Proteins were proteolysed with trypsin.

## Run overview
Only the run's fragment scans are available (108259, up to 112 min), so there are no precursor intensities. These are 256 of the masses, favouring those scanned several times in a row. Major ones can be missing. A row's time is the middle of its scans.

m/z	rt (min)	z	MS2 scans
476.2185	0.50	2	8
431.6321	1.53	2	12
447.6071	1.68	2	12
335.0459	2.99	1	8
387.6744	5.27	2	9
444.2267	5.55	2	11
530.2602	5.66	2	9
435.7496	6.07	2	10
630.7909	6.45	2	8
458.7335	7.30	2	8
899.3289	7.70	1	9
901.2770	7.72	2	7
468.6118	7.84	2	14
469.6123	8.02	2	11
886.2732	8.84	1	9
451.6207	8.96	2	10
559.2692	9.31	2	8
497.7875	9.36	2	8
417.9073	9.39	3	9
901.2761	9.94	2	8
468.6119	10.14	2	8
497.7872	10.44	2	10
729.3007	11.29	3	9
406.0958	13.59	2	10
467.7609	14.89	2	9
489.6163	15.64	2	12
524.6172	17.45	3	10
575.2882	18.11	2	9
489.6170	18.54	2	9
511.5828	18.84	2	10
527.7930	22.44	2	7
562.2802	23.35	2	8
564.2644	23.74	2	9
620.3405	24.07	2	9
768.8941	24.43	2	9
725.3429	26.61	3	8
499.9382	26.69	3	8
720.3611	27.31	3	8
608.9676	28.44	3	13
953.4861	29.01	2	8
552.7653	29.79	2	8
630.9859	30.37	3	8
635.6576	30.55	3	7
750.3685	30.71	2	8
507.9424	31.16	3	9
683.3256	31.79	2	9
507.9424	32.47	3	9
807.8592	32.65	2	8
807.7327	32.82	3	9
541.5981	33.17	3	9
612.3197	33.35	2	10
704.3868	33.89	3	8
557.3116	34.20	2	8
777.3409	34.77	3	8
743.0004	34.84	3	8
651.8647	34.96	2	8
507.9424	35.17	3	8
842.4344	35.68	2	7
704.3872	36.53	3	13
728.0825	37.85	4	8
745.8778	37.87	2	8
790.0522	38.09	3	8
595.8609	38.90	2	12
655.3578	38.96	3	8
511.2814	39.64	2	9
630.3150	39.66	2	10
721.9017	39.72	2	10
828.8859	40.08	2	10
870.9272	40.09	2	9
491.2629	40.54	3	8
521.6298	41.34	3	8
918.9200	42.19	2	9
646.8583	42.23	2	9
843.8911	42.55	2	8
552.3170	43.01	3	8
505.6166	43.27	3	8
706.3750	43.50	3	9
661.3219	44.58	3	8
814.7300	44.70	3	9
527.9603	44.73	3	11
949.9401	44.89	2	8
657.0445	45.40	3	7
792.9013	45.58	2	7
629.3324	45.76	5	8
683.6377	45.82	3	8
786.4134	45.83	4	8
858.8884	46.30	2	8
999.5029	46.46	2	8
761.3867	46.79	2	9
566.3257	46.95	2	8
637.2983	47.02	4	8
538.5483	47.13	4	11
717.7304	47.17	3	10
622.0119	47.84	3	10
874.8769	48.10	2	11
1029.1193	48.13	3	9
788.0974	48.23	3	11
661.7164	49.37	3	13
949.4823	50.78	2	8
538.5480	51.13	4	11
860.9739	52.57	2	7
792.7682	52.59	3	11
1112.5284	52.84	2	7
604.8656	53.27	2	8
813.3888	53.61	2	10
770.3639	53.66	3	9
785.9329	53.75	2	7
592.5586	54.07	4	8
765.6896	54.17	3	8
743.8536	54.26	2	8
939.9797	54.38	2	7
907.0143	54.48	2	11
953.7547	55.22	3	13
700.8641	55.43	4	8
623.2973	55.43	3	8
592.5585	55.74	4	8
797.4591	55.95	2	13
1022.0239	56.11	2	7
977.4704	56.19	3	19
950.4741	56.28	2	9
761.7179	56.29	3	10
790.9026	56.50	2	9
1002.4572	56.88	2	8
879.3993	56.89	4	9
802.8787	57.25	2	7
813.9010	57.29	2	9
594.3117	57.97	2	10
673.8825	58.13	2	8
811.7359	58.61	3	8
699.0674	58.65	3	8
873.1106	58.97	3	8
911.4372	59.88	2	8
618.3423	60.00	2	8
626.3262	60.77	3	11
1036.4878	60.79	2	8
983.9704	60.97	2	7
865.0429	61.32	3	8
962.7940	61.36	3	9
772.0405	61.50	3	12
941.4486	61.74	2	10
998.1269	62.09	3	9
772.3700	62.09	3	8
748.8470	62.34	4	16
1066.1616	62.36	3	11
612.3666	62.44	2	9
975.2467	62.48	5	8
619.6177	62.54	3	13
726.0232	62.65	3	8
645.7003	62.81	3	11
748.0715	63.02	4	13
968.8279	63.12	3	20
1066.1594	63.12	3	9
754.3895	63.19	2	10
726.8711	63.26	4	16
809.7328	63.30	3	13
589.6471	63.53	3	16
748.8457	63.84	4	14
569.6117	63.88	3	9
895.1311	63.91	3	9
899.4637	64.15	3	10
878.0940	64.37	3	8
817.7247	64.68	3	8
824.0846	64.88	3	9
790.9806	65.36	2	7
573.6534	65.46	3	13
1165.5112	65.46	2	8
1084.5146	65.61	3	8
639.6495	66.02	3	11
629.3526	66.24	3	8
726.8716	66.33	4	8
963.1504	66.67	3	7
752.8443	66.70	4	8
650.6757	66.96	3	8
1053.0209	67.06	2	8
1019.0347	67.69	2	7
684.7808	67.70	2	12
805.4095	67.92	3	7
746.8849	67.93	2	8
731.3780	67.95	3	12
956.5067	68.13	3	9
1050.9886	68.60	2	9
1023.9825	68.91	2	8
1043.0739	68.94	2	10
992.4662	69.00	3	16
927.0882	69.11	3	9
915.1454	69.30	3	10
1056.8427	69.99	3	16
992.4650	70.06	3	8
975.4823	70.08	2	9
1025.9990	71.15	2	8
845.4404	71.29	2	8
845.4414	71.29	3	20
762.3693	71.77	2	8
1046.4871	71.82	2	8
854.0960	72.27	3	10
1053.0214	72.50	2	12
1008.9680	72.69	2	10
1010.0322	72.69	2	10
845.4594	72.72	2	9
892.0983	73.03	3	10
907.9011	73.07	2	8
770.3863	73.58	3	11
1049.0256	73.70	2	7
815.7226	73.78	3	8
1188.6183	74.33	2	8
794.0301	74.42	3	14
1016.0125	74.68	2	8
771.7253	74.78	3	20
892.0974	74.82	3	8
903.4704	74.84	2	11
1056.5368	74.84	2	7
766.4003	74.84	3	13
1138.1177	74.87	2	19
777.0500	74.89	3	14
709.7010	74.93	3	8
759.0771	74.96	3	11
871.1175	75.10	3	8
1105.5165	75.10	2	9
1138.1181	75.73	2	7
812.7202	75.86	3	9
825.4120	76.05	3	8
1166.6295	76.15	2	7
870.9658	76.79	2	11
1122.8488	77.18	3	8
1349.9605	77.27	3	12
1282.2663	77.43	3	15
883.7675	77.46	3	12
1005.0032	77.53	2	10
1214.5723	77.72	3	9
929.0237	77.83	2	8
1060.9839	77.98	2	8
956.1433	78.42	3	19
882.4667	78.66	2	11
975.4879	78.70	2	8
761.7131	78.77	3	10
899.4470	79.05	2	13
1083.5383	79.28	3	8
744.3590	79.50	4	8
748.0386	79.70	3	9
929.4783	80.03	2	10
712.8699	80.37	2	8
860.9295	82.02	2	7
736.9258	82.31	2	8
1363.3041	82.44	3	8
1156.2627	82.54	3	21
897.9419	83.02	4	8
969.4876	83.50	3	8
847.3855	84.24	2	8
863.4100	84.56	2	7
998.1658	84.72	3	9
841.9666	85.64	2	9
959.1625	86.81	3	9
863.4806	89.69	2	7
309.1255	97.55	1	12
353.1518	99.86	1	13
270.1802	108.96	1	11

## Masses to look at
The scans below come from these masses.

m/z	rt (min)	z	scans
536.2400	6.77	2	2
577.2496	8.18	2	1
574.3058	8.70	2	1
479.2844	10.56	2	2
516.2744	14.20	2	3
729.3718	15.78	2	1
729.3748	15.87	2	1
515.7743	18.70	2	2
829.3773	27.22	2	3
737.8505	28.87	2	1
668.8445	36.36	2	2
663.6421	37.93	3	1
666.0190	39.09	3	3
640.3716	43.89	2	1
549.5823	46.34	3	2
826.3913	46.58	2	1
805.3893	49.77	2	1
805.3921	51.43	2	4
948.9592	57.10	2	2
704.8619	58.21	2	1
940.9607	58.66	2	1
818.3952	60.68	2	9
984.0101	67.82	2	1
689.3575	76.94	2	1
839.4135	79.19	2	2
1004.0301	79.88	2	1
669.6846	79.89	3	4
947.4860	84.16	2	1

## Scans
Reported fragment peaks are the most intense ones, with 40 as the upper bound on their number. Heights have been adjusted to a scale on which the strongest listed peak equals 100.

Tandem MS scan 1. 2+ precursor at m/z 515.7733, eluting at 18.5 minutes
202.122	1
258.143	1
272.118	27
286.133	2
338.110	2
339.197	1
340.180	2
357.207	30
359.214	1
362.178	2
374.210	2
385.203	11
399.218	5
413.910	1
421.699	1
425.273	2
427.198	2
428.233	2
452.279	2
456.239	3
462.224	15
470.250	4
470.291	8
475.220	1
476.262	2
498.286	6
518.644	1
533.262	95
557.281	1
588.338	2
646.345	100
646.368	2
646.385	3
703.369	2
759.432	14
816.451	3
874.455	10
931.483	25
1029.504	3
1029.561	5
Candidate sequences:
1. VGDIIATEGR, very strong
Ions assigned:
| m/z | ion |
|---|---|
| 462.224 | y(4) |
| 533.262 | y(5) |
| 646.345 | y(6) |
| 759.432 | y(7) |
| 874.455 | y(8) |
| 931.483 | y(9) |
| 272.118 | b(3) |
| 385.203 | b(4) |
| 498.286 | b(5) |
| 357.207 | a(4) |
| 470.291 | a(5) |
| 399.218 | int(GDII) |

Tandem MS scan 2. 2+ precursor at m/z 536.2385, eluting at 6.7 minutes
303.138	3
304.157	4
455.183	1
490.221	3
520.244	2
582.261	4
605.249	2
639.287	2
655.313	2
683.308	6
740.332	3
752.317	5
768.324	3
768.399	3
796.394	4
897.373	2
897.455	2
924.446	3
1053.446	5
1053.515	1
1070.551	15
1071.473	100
Candidate sequences:
1. YRFDGEER, very strong
Ions assigned:
| m/z | ion |
|---|---|
| 304.157 | y(2) |
| 490.221 | y(4) |
| 605.249 | y(5) |
| 752.317 | y(6) |
| 582.261 | b(4) |
| 639.287 | b(5) |
| 768.324 | b(6) |
| 897.373 | b(7) |
| 303.138 | b(2)-NH3 |
| 740.332 | a(6) |
| 1071.473 | prec |

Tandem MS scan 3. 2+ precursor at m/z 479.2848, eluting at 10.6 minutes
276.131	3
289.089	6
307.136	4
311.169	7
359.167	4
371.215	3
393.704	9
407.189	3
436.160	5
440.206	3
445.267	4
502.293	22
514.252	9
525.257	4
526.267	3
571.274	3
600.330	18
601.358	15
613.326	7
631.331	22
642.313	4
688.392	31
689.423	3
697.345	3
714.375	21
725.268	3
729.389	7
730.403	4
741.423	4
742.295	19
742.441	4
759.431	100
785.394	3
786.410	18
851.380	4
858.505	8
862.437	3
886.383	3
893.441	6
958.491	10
Candidate sequences:
1. VVASVGQAVK, very strong
Ions assigned:
| m/z | ion |
|---|---|
| 445.267 | y(4) |
| 502.293 | y(5) |
| 601.358 | y(6) |
| 688.392 | y(7) |
| 759.431 | y(8) |
| 858.505 | y(9) |
| 741.423 | y(8)-H2O |
| 371.215 | y(8)-H2O²⁺ |

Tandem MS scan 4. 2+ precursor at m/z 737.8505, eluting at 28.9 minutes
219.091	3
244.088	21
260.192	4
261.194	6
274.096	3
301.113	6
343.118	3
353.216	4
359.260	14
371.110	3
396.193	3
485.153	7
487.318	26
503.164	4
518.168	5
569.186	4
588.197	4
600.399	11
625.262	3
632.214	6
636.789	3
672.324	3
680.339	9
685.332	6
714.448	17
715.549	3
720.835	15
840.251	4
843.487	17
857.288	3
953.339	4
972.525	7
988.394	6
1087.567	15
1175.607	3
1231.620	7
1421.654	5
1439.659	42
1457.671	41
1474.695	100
Candidate sequences:
1. DQGSDEENIQVLK, very strong
Ions assigned:
| m/z | ion |
|---|---|
| 260.192 | y(2) |
| 359.260 | y(3) |
| 487.318 | y(4) |
| 600.399 | y(5) |
| 714.448 | y(6) |
| 843.487 | y(7) |
| 972.525 | y(8) |
| 1087.567 | y(9) |
| 1231.620 | y(11) |
| 680.339 | y(12)²⁺ |
| 244.088 | b(2) |
| 301.113 | b(3) |
| 503.164 | b(5) |
| 632.214 | b(6) |
| 988.394 | b(9) |
| 485.153 | b(5)-H2O |
| 857.288 | b(8)-H2O |
| 1474.695 | prec |

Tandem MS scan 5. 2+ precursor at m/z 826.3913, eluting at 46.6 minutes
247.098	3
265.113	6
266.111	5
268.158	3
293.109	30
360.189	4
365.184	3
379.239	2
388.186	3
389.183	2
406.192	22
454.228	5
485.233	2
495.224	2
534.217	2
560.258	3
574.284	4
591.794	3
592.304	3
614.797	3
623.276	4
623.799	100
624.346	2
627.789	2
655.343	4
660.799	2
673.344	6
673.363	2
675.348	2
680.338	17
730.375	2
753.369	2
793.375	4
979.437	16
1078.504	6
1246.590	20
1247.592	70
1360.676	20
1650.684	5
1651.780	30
Candidate sequences:
1. EYIPAVGEGIEEAM[+15.9949]K, very strong
Ions assigned:
| m/z | ion |
|---|---|
| 365.184 | y(3) |
| 623.276 | y(5) |
| 793.375 | y(7) |
| 979.437 | y(9) |
| 1078.504 | y(10) |
| 1246.590 | y(12) |
| 623.799 | y(12)²⁺ |
| 680.338 | y(13)²⁺ |
| 293.109 | b(2) |
| 406.192 | b(3) |
| 574.284 | b(5) |
| 673.363 | b(6) |
| 730.375 | b(7) |
| 614.797 | y(12)-H2O²⁺ |
| 753.369 | y(14)-NH3²⁺ |
| 388.186 | b(3)-H2O |
| 485.233 | b(4)-H2O |
| 655.343 | b(6)-H2O |
| 265.113 | a(2) |
| 1651.780 | prec |
| 454.228 | int(PAVGE) |

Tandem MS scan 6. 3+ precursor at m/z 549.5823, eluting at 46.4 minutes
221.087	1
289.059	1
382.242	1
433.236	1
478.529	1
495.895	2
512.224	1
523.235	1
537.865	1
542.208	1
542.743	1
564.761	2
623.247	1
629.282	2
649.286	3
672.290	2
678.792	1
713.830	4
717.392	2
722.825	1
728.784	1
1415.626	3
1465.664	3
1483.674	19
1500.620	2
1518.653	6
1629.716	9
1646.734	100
Candidate sequences:
1. YGGLEPFQNAVAGTGK with a calcium ion in place of two protons (+37.947 Da); the site is not settled, weak
Ions assigned:
| m/z | ion |
|---|---|
| 433.236 | y(5) |
| 717.392 | y(8) |
| 713.830 | y(14)²⁺ |
| 1483.674 | y(15) |
| 221.087 | b(2) |
| 1500.620 | b(15) |
| 1465.664 | y(15)-H2O |
| 1646.734 | prec |

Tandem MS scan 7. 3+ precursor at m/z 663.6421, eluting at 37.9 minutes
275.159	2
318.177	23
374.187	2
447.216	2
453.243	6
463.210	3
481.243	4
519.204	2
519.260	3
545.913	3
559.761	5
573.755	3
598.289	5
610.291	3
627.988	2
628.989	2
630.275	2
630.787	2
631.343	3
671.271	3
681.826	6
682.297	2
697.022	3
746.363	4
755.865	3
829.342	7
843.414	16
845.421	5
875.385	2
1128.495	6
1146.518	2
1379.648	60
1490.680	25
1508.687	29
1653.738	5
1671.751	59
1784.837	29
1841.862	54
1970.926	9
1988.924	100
Candidate sequences:
1. FGLYEPSHGSAPDIAGQDK, very strong
Ions assigned:
| m/z | ion |
|---|---|
| 447.216 | y(4) |
| 631.343 | y(6) |
| 746.363 | y(7) |
| 843.414 | y(8) |
| 598.289 | y(12)²⁺ |
| 1379.648 | y(14) |
| 1508.687 | y(15) |
| 1671.751 | y(16) |
| 1784.837 | y(17) |
| 1841.862 | y(18) |
| 318.177 | b(3) |
| 481.243 | b(4) |
| 610.291 | b(5) |
| 1146.518 | b(11) |
| 573.755 | b(11)²⁺ |
| 1490.680 | y(15)-H2O |
| 1653.738 | y(16)-H2O |
| 1128.495 | b(11)-H2O |
| 1988.924 | prec |

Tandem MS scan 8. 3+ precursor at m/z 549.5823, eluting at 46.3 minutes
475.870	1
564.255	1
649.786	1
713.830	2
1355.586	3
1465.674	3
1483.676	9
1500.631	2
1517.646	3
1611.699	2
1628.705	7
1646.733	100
Candidate sequences:
1. YGGLEPFQNAVAGTGK with a calcium ion in place of two protons (+37.947 Da); the site is not settled, weak
Ions assigned:
| m/z | ion |
|---|---|
| 713.830 | y(14)²⁺ |
| 1483.676 | y(15) |
| 1500.631 | b(15) |
| 1465.674 | y(15)-H2O |

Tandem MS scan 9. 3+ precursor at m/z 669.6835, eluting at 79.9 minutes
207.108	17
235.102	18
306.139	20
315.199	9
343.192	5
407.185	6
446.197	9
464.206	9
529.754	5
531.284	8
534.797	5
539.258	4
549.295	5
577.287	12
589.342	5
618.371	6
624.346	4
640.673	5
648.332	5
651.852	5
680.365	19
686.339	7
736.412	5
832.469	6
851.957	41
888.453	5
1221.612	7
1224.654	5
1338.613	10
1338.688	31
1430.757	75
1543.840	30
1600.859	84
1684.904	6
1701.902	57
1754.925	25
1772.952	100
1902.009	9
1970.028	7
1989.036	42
Candidate sequences:
1. SFATGIAGFSHVVDSLSAIK, very strong
Ions assigned:
| m/z | ion |
|---|---|
| 618.371 | y(6) |
| 832.469 | y(8) |
| 534.797 | y(10)²⁺ |
| 651.852 | y(12)²⁺ |
| 680.365 | y(13)²⁺ |
| 1430.757 | y(14) |
| 1543.840 | y(15) |
| 1600.859 | y(16) |
| 1701.902 | y(17) |
| 1772.952 | y(18) |
| 640.673 | y(19)³⁺ |
| 235.102 | b(2) |
| 306.139 | b(3) |
| 407.185 | b(4) |
| 464.206 | b(5) |
| 577.287 | b(6) |
| 648.332 | b(7) |
| 1684.904 | y(17)-NH3 |
| 1754.925 | y(18)-H2O |
| 1902.009 | y(19)-H2O |
| 446.197 | b(5)-H2O |
| 529.754 | b(11)-H2O²⁺ |
| 686.339 | b(14)-H2O²⁺ |
| 207.108 | a(2) |
| 549.295 | a(6) |
| 343.192 | int(ATGI) |

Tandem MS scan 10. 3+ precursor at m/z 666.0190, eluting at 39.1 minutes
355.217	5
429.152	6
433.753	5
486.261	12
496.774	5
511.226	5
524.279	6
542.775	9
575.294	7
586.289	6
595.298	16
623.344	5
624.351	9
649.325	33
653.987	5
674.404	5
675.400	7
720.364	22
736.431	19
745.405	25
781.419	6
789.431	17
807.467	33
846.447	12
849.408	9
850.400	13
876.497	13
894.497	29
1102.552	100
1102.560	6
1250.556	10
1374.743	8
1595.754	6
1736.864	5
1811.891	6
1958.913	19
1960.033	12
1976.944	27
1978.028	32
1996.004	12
Candidate sequences:
1. VVSHTVIASPSEDTEIALK, strong
Ions assigned:
| m/z | ion |
|---|---|
| 674.404 | y(6) |
| 789.431 | y(7) |
| 1102.560 | y(10) |
| 595.298 | y(11)²⁺ |
| 524.279 | b(5) |
| 623.344 | b(6) |
| 736.431 | b(7) |
| 807.467 | b(8) |
| 894.497 | b(9) |
| 1736.864 | b(17) |
| 542.775 | y(10)-H2O²⁺ |
| 586.289 | y(11)-H2O²⁺ |

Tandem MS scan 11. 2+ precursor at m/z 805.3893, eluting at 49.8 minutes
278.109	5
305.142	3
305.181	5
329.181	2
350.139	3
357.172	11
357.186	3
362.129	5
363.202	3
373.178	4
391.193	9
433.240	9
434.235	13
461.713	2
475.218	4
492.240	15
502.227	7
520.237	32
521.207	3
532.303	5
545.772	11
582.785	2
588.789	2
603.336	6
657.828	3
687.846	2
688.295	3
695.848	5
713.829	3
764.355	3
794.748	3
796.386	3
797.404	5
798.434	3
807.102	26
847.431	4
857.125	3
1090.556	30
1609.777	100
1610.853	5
Candidate sequences:
1. YGGLEPFQN[+0.9840]AVAGTGK, weak
2. YGGLEPFQ[+0.9840]NAVAGTGK, weak
Same sequence; the site is what is uncertain.
Ions assigned, assuming the first:
| m/z | ion |
|---|---|
| 305.181 | y(3) |
| 433.240 | y(5) |
| 532.303 | y(6) |
| 603.336 | y(7) |
| 1090.556 | y(11) |
| 545.772 | y(11)²⁺ |
| 278.109 | b(3) |
| 391.193 | b(4) |
| 520.237 | b(5) |
| 764.355 | b(7) |
| 657.828 | y(13)-H2O²⁺ |
| 373.178 | b(4)-H2O |
| 502.227 | b(5)-H2O |
| 363.202 | a(4) |
| 492.240 | a(5) |
| 796.386 | prec-H2O²⁺ |
| 1609.777 | prec |
| 329.181 | int(VAGT) |
| 357.172 | int(GGLE) |

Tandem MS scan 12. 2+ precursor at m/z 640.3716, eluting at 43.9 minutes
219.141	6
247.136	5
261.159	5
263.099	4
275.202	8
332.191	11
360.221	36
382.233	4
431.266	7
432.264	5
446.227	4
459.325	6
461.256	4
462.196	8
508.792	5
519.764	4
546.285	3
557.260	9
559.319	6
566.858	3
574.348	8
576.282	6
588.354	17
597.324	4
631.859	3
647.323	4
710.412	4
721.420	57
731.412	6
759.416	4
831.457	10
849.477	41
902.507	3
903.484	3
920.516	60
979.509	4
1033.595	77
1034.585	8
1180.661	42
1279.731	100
Candidate sequences:
1. VFLAQFDAIKK, very strong
Ions assigned:
| m/z | ion |
|---|---|
| 275.202 | y(2) |
| 459.325 | y(4) |
| 574.348 | y(5) |
| 721.420 | y(6) |
| 849.477 | y(7) |
| 920.516 | y(8) |
| 1033.595 | y(9) |
| 1180.661 | y(10) |
| 360.221 | b(3) |
| 431.266 | b(4) |
| 559.319 | b(5) |
| 831.457 | y(7)-H2O |
| 902.507 | y(8)-H2O |
| 903.484 | y(8)-NH3 |
| 508.792 | y(9)-NH3²⁺ |
| 631.859 | prec-NH3²⁺ |
| 1279.731 | prec |
| 261.159 | int(FL) |
| 263.099 | int(FD) |
| 462.196 | int(AQFD) |

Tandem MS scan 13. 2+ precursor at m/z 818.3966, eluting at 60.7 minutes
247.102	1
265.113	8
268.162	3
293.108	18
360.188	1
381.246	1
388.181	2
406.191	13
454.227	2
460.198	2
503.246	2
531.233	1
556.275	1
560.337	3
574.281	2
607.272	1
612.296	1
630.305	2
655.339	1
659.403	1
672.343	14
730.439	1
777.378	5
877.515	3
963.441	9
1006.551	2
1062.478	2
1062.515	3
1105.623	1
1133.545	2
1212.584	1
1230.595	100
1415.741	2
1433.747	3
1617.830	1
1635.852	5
Against scan 5, this peptide measures about 15.99 Da lighter. Shared peaks include that scan's b(2), b(3) and b(5). Shifted by that mass: that scan's y(5) to 607.272, y(7) to 777.378, y(9) to 963.441, y(10) to 1062.515, y(12) to 1230.595.
Candidate sequences:
1. EYIPAVGEGIEEAMK, very strong
Ions assigned:
| m/z | ion |
|---|---|
| 607.272 | y(5) |
| 777.378 | y(7) |
| 963.441 | y(9) |
| 1062.515 | y(10) |
| 1133.545 | y(11) |
| 1230.595 | y(12) |
| 672.343 | y(13)²⁺ |
| 293.108 | b(2) |
| 406.191 | b(3) |
| 503.246 | b(4) |
| 574.281 | b(5) |
| 1212.584 | y(12)-H2O |
| 388.181 | b(3)-H2O |
| 556.275 | b(5)-H2O |
| 655.339 | b(6)-H2O |
| 265.113 | a(2) |
| 268.162 | int(PAV) |
| 381.246 | int(IPAV) |
| 454.227 | int(PAVGE) |

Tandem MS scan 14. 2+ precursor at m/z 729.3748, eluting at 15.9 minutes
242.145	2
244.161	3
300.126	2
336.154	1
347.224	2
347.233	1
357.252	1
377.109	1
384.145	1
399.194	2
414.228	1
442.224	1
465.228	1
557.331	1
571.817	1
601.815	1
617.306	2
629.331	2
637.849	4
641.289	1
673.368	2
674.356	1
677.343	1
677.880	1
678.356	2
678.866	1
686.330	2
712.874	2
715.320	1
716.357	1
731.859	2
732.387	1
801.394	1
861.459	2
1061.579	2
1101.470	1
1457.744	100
Candidate sequences:
1. AEGAISKEDAELPK, strong
Ions assigned:
| m/z | ion |
|---|---|
| 244.161 | y(2) |
| 357.252 | y(3) |
| 557.331 | y(5) |
| 801.394 | y(7) |
| 629.331 | y(12)²⁺ |
| 442.224 | b(5) |
| 1457.744 | prec |

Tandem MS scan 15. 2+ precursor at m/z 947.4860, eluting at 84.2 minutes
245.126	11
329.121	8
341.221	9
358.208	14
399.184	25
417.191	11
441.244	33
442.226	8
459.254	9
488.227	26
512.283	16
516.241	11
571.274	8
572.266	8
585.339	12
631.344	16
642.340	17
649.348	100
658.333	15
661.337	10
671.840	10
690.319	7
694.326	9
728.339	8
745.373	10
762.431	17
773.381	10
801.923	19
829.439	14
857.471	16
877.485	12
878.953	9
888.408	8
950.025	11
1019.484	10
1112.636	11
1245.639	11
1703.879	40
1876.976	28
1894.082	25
Candidate sequences:
1. ELSSATTTNINLPFITAT, strong
Ions assigned:
| m/z | ion |
|---|---|
| 649.348 | y(6) |
| 762.431 | y(7) |
| 417.191 | b(4) |
| 488.227 | b(5) |
| 690.319 | b(7) |
| 1245.639 | b(12) |
| 1703.879 | b(16) |
| 631.344 | y(6)-H2O |
| 399.184 | b(4)-H2O |
| 571.274 | b(6)-H2O |
| 773.381 | b(8)-H2O |
| 888.408 | b(9)-NH3 |
| 245.126 | int(PF) |
| 358.208 | int(LPF) |
| 459.254 | int(PFIT) |

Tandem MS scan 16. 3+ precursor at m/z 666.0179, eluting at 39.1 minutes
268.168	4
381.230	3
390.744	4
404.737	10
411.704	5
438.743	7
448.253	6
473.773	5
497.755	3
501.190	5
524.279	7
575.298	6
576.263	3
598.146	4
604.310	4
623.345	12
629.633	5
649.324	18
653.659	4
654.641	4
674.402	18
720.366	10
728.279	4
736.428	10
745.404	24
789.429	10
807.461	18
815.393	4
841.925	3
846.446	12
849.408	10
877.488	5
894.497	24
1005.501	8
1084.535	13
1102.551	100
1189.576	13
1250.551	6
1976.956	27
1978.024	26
Same precursor as scan 10 and at about the same time. Shared peaks include that scan's b(5), b(6), b(7), b(8), b(9), y(6), y(7) and y(10).
Candidate sequences:
1. VVSHTVIASPSEDTEIALK, strong
Ions assigned:
| m/z | ion |
|---|---|
| 674.402 | y(6) |
| 789.429 | y(7) |
| 1005.501 | y(9) |
| 1102.551 | y(10) |
| 1189.576 | y(11) |
| 524.279 | b(5) |
| 623.345 | b(6) |
| 736.428 | b(7) |
| 807.461 | b(8) |
| 894.497 | b(9) |
| 604.310 | b(12)²⁺ |
| 1084.535 | y(10)-H2O |
| 438.743 | b(9)-H2O²⁺ |

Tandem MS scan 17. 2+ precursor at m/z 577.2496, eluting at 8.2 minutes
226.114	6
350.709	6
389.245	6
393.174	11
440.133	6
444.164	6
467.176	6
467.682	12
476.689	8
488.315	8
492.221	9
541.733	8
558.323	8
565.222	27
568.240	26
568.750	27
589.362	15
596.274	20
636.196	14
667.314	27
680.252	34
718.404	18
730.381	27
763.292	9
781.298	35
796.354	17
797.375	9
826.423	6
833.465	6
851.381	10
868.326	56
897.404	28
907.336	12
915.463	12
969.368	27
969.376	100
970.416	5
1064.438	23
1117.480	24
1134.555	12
Candidate sequences:
1. ALTSTDGDMDK, very strong
Ions assigned:
| m/z | ion |
|---|---|
| 393.174 | y(3) |
| 565.222 | y(5) |
| 680.252 | y(6) |
| 781.298 | y(7) |
| 868.326 | y(8) |
| 969.376 | y(9) |
| 541.733 | y(10)²⁺ |
| 763.292 | y(7)-H2O |
| 1064.438 | y(10)-H2O |
| 568.240 | prec-H2O²⁺ |

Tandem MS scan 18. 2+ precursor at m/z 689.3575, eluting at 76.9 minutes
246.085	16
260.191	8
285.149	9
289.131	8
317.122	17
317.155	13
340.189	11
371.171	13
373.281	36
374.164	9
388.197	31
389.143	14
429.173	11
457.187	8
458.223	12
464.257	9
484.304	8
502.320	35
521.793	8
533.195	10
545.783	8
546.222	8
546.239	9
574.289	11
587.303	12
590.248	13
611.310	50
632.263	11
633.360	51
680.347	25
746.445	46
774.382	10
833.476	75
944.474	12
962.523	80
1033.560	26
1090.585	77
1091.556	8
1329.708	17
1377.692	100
Candidate sequences:
1. VGMGAESIMELLK, very strong
Ions assigned:
| m/z | ion |
|---|---|
| 373.281 | y(3) |
| 502.320 | y(4) |
| 633.360 | y(5) |
| 746.445 | y(6) |
| 833.476 | y(7) |
| 962.523 | y(8) |
| 1033.560 | y(9) |
| 1090.585 | y(10) |
| 611.310 | y(11)²⁺ |
| 632.263 | b(7) |
| 484.304 | y(4)-H2O |
| 680.347 | prec-H2O²⁺ |

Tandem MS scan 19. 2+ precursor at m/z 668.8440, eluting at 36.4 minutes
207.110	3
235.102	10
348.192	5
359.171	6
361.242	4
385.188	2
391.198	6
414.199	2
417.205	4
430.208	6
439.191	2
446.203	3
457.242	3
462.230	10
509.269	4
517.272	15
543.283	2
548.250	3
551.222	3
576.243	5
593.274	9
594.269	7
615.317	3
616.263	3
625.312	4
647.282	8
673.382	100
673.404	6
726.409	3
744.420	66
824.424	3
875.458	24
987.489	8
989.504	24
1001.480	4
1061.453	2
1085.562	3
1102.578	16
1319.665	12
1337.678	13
Candidate sequences:
1. AYLNMAPSQTLK, very strong
Ions assigned:
| m/z | ion |
|---|---|
| 361.242 | y(3) |
| 673.382 | y(6) |
| 744.420 | y(7) |
| 875.458 | y(8) |
| 989.504 | y(9) |
| 1102.578 | y(10) |
| 235.102 | b(2) |
| 348.192 | b(3) |
| 462.230 | b(4) |
| 593.274 | b(5) |
| 726.409 | y(7)-H2O |
| 1085.562 | y(10)-NH3 |
| 543.283 | y(10)-NH3²⁺ |
| 576.243 | b(5)-NH3 |
| 647.282 | b(6)-NH3 |
| 207.110 | a(2) |
| 359.171 | int(LNM) |
| 391.198 | int(YLN) |
| 414.199 | int(PSQT) |
| 430.208 | int(LNMA) |

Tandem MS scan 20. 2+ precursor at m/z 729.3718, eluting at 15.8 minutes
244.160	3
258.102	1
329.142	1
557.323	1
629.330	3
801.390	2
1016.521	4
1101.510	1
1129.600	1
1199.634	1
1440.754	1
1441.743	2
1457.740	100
The same precursor as scan 14 and at about the same time. Recurring here: scan 14's y(2), y(5), y(7) and y(12)²⁺.
Candidate sequences:
1. AEGAISKEDAELPK, strong
Ions assigned:
| m/z | ion |
|---|---|
| 244.160 | y(2) |
| 557.323 | y(5) |
| 801.390 | y(7) |
| 1016.521 | y(9) |
| 1129.600 | y(10) |
| 629.330 | y(12)²⁺ |
| 258.102 | b(3) |
| 329.142 | b(4) |
| 1457.740 | prec |

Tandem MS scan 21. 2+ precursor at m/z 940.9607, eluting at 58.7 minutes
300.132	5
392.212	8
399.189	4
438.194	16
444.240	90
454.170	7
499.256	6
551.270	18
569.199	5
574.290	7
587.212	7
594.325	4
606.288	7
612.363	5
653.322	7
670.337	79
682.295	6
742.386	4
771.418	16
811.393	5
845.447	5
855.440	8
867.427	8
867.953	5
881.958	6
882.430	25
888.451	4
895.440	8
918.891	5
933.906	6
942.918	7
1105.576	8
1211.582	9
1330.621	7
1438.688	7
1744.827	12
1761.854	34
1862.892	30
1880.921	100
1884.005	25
Candidate sequences:
1. FLHTLENMGPAPEPNLT, strong
Ions assigned:
| m/z | ion |
|---|---|
| 444.240 | y(4) |
| 670.337 | y(6) |
| 895.440 | y(9) |
| 867.427 | y(16)²⁺ |
| 499.256 | b(4) |
| 855.440 | b(7) |
| 1211.582 | b(11) |
| 606.288 | b(11)²⁺ |
| 1761.854 | b(16) |
| 653.322 | y(6)-NH3 |
| 594.325 | b(5)-H2O |
| 1744.827 | b(16)-NH3 |
| 1880.921 | prec |
| 438.194 | int(PEPN) |

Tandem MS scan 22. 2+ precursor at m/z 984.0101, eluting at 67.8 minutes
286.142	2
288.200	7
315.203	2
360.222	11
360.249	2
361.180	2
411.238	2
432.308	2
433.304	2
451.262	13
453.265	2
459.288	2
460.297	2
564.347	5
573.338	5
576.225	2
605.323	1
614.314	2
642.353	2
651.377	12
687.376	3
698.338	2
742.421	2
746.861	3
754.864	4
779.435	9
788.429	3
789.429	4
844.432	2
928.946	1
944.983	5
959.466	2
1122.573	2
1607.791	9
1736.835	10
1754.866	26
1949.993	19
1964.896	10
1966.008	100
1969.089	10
Candidate sequences:
1. IVFVNNTGDDIQSLYIR, very strong
Ions assigned:
| m/z | ion |
|---|---|
| 288.200 | y(2) |
| 451.262 | y(3) |
| 564.347 | y(4) |
| 651.377 | y(5) |
| 779.435 | y(6) |
| 1122.573 | y(9) |
| 754.864 | y(13)²⁺ |
| 1607.791 | y(14) |
| 1754.866 | y(15) |
| 360.222 | b(3) |
| 459.288 | b(4) |
| 573.338 | b(5) |
| 687.376 | b(6) |
| 788.429 | b(7) |
| 1736.835 | y(15)-H2O |

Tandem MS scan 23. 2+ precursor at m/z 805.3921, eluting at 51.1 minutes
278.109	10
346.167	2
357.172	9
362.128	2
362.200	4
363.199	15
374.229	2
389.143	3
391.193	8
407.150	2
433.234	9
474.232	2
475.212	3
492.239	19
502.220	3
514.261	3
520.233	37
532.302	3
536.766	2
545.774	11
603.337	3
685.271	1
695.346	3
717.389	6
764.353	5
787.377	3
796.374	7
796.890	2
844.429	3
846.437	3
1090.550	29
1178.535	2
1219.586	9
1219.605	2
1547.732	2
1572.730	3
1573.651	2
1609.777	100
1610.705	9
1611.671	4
Candidate sequences:
1. YGGLEPFQ[+0.9840]NAVAGTGK, strong
Ions assigned:
| m/z | ion |
|---|---|
| 362.200 | y(4) |
| 433.234 | y(5) |
| 532.302 | y(6) |
| 603.337 | y(7) |
| 717.389 | y(8) |
| 846.437 | y(9) |
| 1090.550 | y(11) |
| 545.774 | y(11)²⁺ |
| 1219.586 | y(12) |
| 695.346 | y(14)²⁺ |
| 278.109 | b(3) |
| 391.193 | b(4) |
| 520.233 | b(5) |
| 764.353 | b(7) |
| 536.766 | y(11)-H2O²⁺ |
| 502.220 | b(5)-H2O |
| 363.199 | a(4) |
| 492.239 | a(5) |
| 796.374 | prec-H2O²⁺ |
| 796.890 | prec-NH3²⁺ |
| 1609.777 | prec |
| 357.172 | int(GGLE) |

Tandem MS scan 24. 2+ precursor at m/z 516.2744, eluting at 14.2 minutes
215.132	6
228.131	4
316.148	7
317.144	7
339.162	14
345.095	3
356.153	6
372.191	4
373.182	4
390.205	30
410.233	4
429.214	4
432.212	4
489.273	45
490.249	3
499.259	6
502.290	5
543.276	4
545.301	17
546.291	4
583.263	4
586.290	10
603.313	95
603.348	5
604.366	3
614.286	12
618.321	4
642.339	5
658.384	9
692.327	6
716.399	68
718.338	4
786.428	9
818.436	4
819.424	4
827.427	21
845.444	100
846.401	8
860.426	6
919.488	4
Candidate sequences:
1. SVELNVSQR, very strong
Ions assigned:
| m/z | ion |
|---|---|
| 390.205 | y(3) |
| 489.273 | y(4) |
| 603.313 | y(5) |
| 716.399 | y(6) |
| 845.444 | y(7) |
| 316.148 | b(3) |
| 543.276 | b(5) |
| 642.339 | b(6) |
| 372.191 | y(3)-H2O |
| 373.182 | y(3)-NH3 |
| 586.290 | y(5)-NH3 |
| 827.427 | y(7)-H2O |
| 228.131 | int(LN) |

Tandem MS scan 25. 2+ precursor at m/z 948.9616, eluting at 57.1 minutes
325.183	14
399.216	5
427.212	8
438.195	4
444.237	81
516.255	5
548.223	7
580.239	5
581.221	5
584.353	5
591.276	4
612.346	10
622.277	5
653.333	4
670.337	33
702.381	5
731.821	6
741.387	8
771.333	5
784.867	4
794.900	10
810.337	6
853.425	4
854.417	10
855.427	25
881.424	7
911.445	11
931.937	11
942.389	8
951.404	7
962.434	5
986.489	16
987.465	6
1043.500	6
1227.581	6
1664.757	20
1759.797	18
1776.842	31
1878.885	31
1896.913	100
Against scan 21, the neutral mass is about 16.00 Da heavier. The peaks in common include that scan's b(7), y(4) and y(6). Shifted by that mass: that scan's b(11) to 1227.581, y(9) to 911.445.
Candidate sequences:
1. FLHTLENMGP[+15.9949]APEPNLT, moderate
2. FLHTLENM[+15.9949]GPAPEPNLT, very weak
Same sequence; the site is what is uncertain.
Ions assigned, assuming the first:
| m/z | ion |
|---|---|
| 444.237 | y(4) |
| 670.337 | y(6) |
| 854.417 | y(8) |
| 911.445 | y(9) |
| 612.346 | b(5) |
| 741.387 | b(6) |
| 855.427 | b(7) |
| 1043.500 | b(9) |
| 1227.581 | b(11) |
| 1664.757 | b(15) |
| 427.212 | y(4)-NH3 |
| 584.353 | a(5) |
| 1896.913 | prec |
| 325.183 | int(PNL) |
| 438.195 | int(PEPN) |
| 622.277 | int(P[+15.9949]APEPN) |

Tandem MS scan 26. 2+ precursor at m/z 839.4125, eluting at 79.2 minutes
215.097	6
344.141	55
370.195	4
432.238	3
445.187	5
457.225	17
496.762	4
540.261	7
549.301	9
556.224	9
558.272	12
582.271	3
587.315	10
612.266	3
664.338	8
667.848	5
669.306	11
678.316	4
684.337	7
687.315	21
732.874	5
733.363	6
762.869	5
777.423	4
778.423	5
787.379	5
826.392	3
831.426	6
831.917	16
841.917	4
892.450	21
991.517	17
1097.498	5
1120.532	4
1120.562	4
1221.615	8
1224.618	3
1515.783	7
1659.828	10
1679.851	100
Candidate sequences:
1. DVEITEVDIDNFIR, very strong
Ions assigned:
| m/z | ion |
|---|---|
| 664.338 | y(5) |
| 777.423 | y(6) |
| 892.450 | y(7) |
| 991.517 | y(8) |
| 1120.562 | y(9) |
| 1221.615 | y(10) |
| 667.848 | y(11)²⁺ |
| 344.141 | b(3) |
| 457.225 | b(4) |
| 558.272 | b(5) |
| 687.315 | b(6) |
| 540.261 | b(5)-H2O |
| 669.306 | b(6)-H2O |

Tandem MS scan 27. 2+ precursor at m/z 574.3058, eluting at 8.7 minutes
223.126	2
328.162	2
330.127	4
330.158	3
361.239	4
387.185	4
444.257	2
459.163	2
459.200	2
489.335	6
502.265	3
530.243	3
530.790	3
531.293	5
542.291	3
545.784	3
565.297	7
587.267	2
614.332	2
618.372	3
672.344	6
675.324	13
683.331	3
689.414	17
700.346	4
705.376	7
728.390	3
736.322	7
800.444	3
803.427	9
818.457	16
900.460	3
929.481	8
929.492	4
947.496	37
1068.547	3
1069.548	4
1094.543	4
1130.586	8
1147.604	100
Candidate sequences:
1. SIEEAEKITK, very strong
Ions assigned:
| m/z | ion |
|---|---|
| 361.239 | y(3) |
| 489.335 | y(4) |
| 618.372 | y(5) |
| 689.414 | y(6) |
| 818.457 | y(7) |
| 947.496 | y(8) |
| 530.790 | y(9)²⁺ |
| 330.158 | b(3) |
| 459.200 | b(4) |
| 530.243 | b(5) |
| 900.460 | b(8) |
| 800.444 | y(7)-H2O |
| 929.492 | y(8)-H2O |
| 565.297 | prec-H2O²⁺ |
| 1147.604 | prec |
| 330.127 | int(EEA) |

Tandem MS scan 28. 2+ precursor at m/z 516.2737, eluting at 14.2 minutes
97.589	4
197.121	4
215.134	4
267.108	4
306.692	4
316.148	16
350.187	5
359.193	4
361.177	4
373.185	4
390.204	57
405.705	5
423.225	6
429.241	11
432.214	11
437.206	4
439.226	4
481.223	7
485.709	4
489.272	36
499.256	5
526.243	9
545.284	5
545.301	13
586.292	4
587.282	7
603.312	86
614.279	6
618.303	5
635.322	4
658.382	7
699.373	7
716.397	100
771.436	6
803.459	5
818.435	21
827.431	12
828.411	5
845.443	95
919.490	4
The same precursor as scan 24 and at about the same time. Recurring here: that scan's b(3), y(3), y(4), y(5), y(6) and y(7).
Candidate sequences:
1. SVELNVSQR, very strong
Ions assigned:
| m/z | ion |
|---|---|
| 390.204 | y(3) |
| 489.272 | y(4) |
| 603.312 | y(5) |
| 716.397 | y(6) |
| 845.443 | y(7) |
| 423.225 | y(7)²⁺ |
| 316.148 | b(3) |
| 429.241 | b(4) |
| 373.185 | y(3)-NH3 |
| 586.292 | y(5)-NH3 |
| 699.373 | y(6)-NH3 |
| 350.187 | y(6)-NH3²⁺ |
| 827.431 | y(7)-H2O |
| 828.411 | y(7)-NH3 |
| 526.243 | b(5)-NH3 |

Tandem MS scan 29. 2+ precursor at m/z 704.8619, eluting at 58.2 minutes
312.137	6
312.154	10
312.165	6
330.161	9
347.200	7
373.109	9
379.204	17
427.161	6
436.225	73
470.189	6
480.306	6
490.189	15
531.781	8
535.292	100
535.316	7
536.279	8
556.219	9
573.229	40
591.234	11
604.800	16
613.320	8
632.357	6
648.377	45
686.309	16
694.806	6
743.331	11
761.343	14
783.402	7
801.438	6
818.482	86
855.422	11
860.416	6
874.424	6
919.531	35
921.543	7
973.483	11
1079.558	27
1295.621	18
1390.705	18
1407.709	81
Candidate sequences:
1. LSEC[+57.0215]TLGLVGFGR, very strong
Ions assigned:
| m/z | ion |
|---|---|
| 379.204 | y(3) |
| 436.225 | y(4) |
| 535.292 | y(5) |
| 648.377 | y(6) |
| 818.482 | y(8) |
| 919.531 | y(9) |
| 1079.558 | y(10) |
| 604.800 | y(11)²⁺ |
| 1295.621 | y(12) |
| 330.161 | b(3) |
| 490.189 | b(4) |
| 591.234 | b(5) |
| 761.343 | b(7) |
| 874.424 | b(8) |
| 973.483 | b(9) |
| 801.438 | y(8)-NH3 |
| 312.154 | b(3)-H2O |
| 573.229 | b(5)-H2O |
| 686.309 | b(6)-H2O |
| 743.331 | b(7)-H2O |

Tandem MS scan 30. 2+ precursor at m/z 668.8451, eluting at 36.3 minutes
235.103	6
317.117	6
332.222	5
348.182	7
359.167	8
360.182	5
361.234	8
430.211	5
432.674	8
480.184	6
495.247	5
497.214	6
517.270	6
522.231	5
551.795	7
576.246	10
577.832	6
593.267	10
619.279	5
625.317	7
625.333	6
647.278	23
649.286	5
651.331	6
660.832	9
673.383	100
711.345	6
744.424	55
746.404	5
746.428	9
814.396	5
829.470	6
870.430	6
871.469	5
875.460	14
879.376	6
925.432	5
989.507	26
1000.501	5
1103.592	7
The same precursor as scan 19 and at about the same time. The peaks in common include that scan's b(2), b(5), y(6), y(7), y(8) and y(9).
Candidate sequences:
1. AYLNMAPSQTLK, strong
Ions assigned:
| m/z | ion |
|---|---|
| 673.383 | y(6) |
| 744.424 | y(7) |
| 875.460 | y(8) |
| 989.507 | y(9) |
| 495.247 | y(9)²⁺ |
| 551.795 | y(10)²⁺ |
| 235.103 | b(2) |
| 593.267 | b(5) |
| 576.246 | b(5)-NH3 |
| 647.278 | b(6)-NH3 |
| 430.211 | int(LNMA) |
| 522.231 | int(YLNM) |

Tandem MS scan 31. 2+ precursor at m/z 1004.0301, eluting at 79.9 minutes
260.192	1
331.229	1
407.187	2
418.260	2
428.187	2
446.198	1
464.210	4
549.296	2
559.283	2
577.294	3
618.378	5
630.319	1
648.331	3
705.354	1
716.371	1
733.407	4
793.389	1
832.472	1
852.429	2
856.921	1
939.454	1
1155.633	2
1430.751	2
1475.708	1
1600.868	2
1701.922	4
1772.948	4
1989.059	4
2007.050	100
The same neutral mass as scan 9, in a different charge state and at about the same time. The peaks in common include scan 9's b(6), b(7), y(6), y(8), y(14), y(16), y(17) and y(18).
Candidate sequences:
1. SFATGIAGFSHVVDSLSAIK, very strong
Ions assigned:
| m/z | ion |
|---|---|
| 260.192 | y(2) |
| 331.229 | y(3) |
| 418.260 | y(4) |
| 618.378 | y(6) |
| 733.407 | y(7) |
| 832.472 | y(8) |
| 1155.633 | y(11) |
| 1430.751 | y(14) |
| 1600.868 | y(16) |
| 1701.922 | y(17) |
| 1772.948 | y(18) |
| 407.187 | b(4) |
| 464.210 | b(5) |
| 577.294 | b(6) |
| 648.331 | b(7) |
| 705.354 | b(8) |
| 852.429 | b(9) |
| 939.454 | b(10) |
| 716.371 | y(7)-NH3 |
| 446.198 | b(5)-H2O |
| 559.283 | b(6)-H2O |
| 630.319 | b(7)-H2O |
| 549.296 | a(6) |
| 2007.050 | prec |

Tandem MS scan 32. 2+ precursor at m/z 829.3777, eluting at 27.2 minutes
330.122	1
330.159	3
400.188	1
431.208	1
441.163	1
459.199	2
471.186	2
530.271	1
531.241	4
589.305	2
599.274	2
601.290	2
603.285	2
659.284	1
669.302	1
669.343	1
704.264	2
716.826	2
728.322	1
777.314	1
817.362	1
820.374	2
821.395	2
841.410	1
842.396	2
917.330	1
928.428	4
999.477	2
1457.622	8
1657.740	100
Candidate sequences:
1. SLEEAEASLEHEEGK, very strong
Ions assigned:
| m/z | ion |
|---|---|
| 599.274 | y(5) |
| 728.322 | y(6) |
| 841.410 | y(7) |
| 928.428 | y(8) |
| 999.477 | y(9) |
| 1457.622 | y(13) |
| 330.159 | b(3) |
| 459.199 | b(4) |
| 659.284 | b(6) |
| 817.362 | b(8) |
| 431.208 | a(4) |
| 820.374 | prec-H2O²⁺ |
| 1657.740 | prec |

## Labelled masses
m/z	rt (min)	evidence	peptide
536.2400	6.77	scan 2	YRFDGEER
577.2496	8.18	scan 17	ALTSTDGDMDK
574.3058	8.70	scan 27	SIEEAEKITK
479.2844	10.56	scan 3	VVASVGQAVK
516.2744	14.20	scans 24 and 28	SVELNVSQR
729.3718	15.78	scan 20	AEGAISKEDAELPK
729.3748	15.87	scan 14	AEGAISKEDAELPK
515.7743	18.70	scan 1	VGDIIATEGR
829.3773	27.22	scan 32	SLEEAEASLEHEEGK
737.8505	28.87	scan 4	DQGSDEENIQVLK
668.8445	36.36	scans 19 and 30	AYLNMAPSQTLK
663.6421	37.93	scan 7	FGLYEPSHGSAPDIAGQDK
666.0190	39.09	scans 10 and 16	VVSHTVIASPSEDTEIALK
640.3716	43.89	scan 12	VFLAQFDAIKK
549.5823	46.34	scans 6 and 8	YGGLEPFQNAVAGTGK + a calcium ion in place of two protons (+37.947 Da) (site open) (only a guess)
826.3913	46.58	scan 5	EYIPAVGEGIEEAM[+15.9949]K
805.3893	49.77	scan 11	YGGLEPFQN[+0.9840]AVAGTGK (site uncertain)
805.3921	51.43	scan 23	YGGLEPFQ[+0.9840]NAVAGTGK
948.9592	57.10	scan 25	FLHTLENMGP[+15.9949]APEPNLT (site uncertain)
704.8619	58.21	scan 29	LSEC[+57.0215]TLGLVGFGR
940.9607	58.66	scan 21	FLHTLENMGPAPEPNLT
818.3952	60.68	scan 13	EYIPAVGEGIEEAMK
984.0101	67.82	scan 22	IVFVNNTGDDIQSLYIR
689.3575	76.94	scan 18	VGMGAESIMELLK
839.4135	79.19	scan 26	DVEITEVDIDNFIR
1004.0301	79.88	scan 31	SFATGIAGFSHVVDSLSAIK
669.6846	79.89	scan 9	SFATGIAGFSHVVDSLSAIK
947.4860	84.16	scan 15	ELSSATTTNINLPFITAT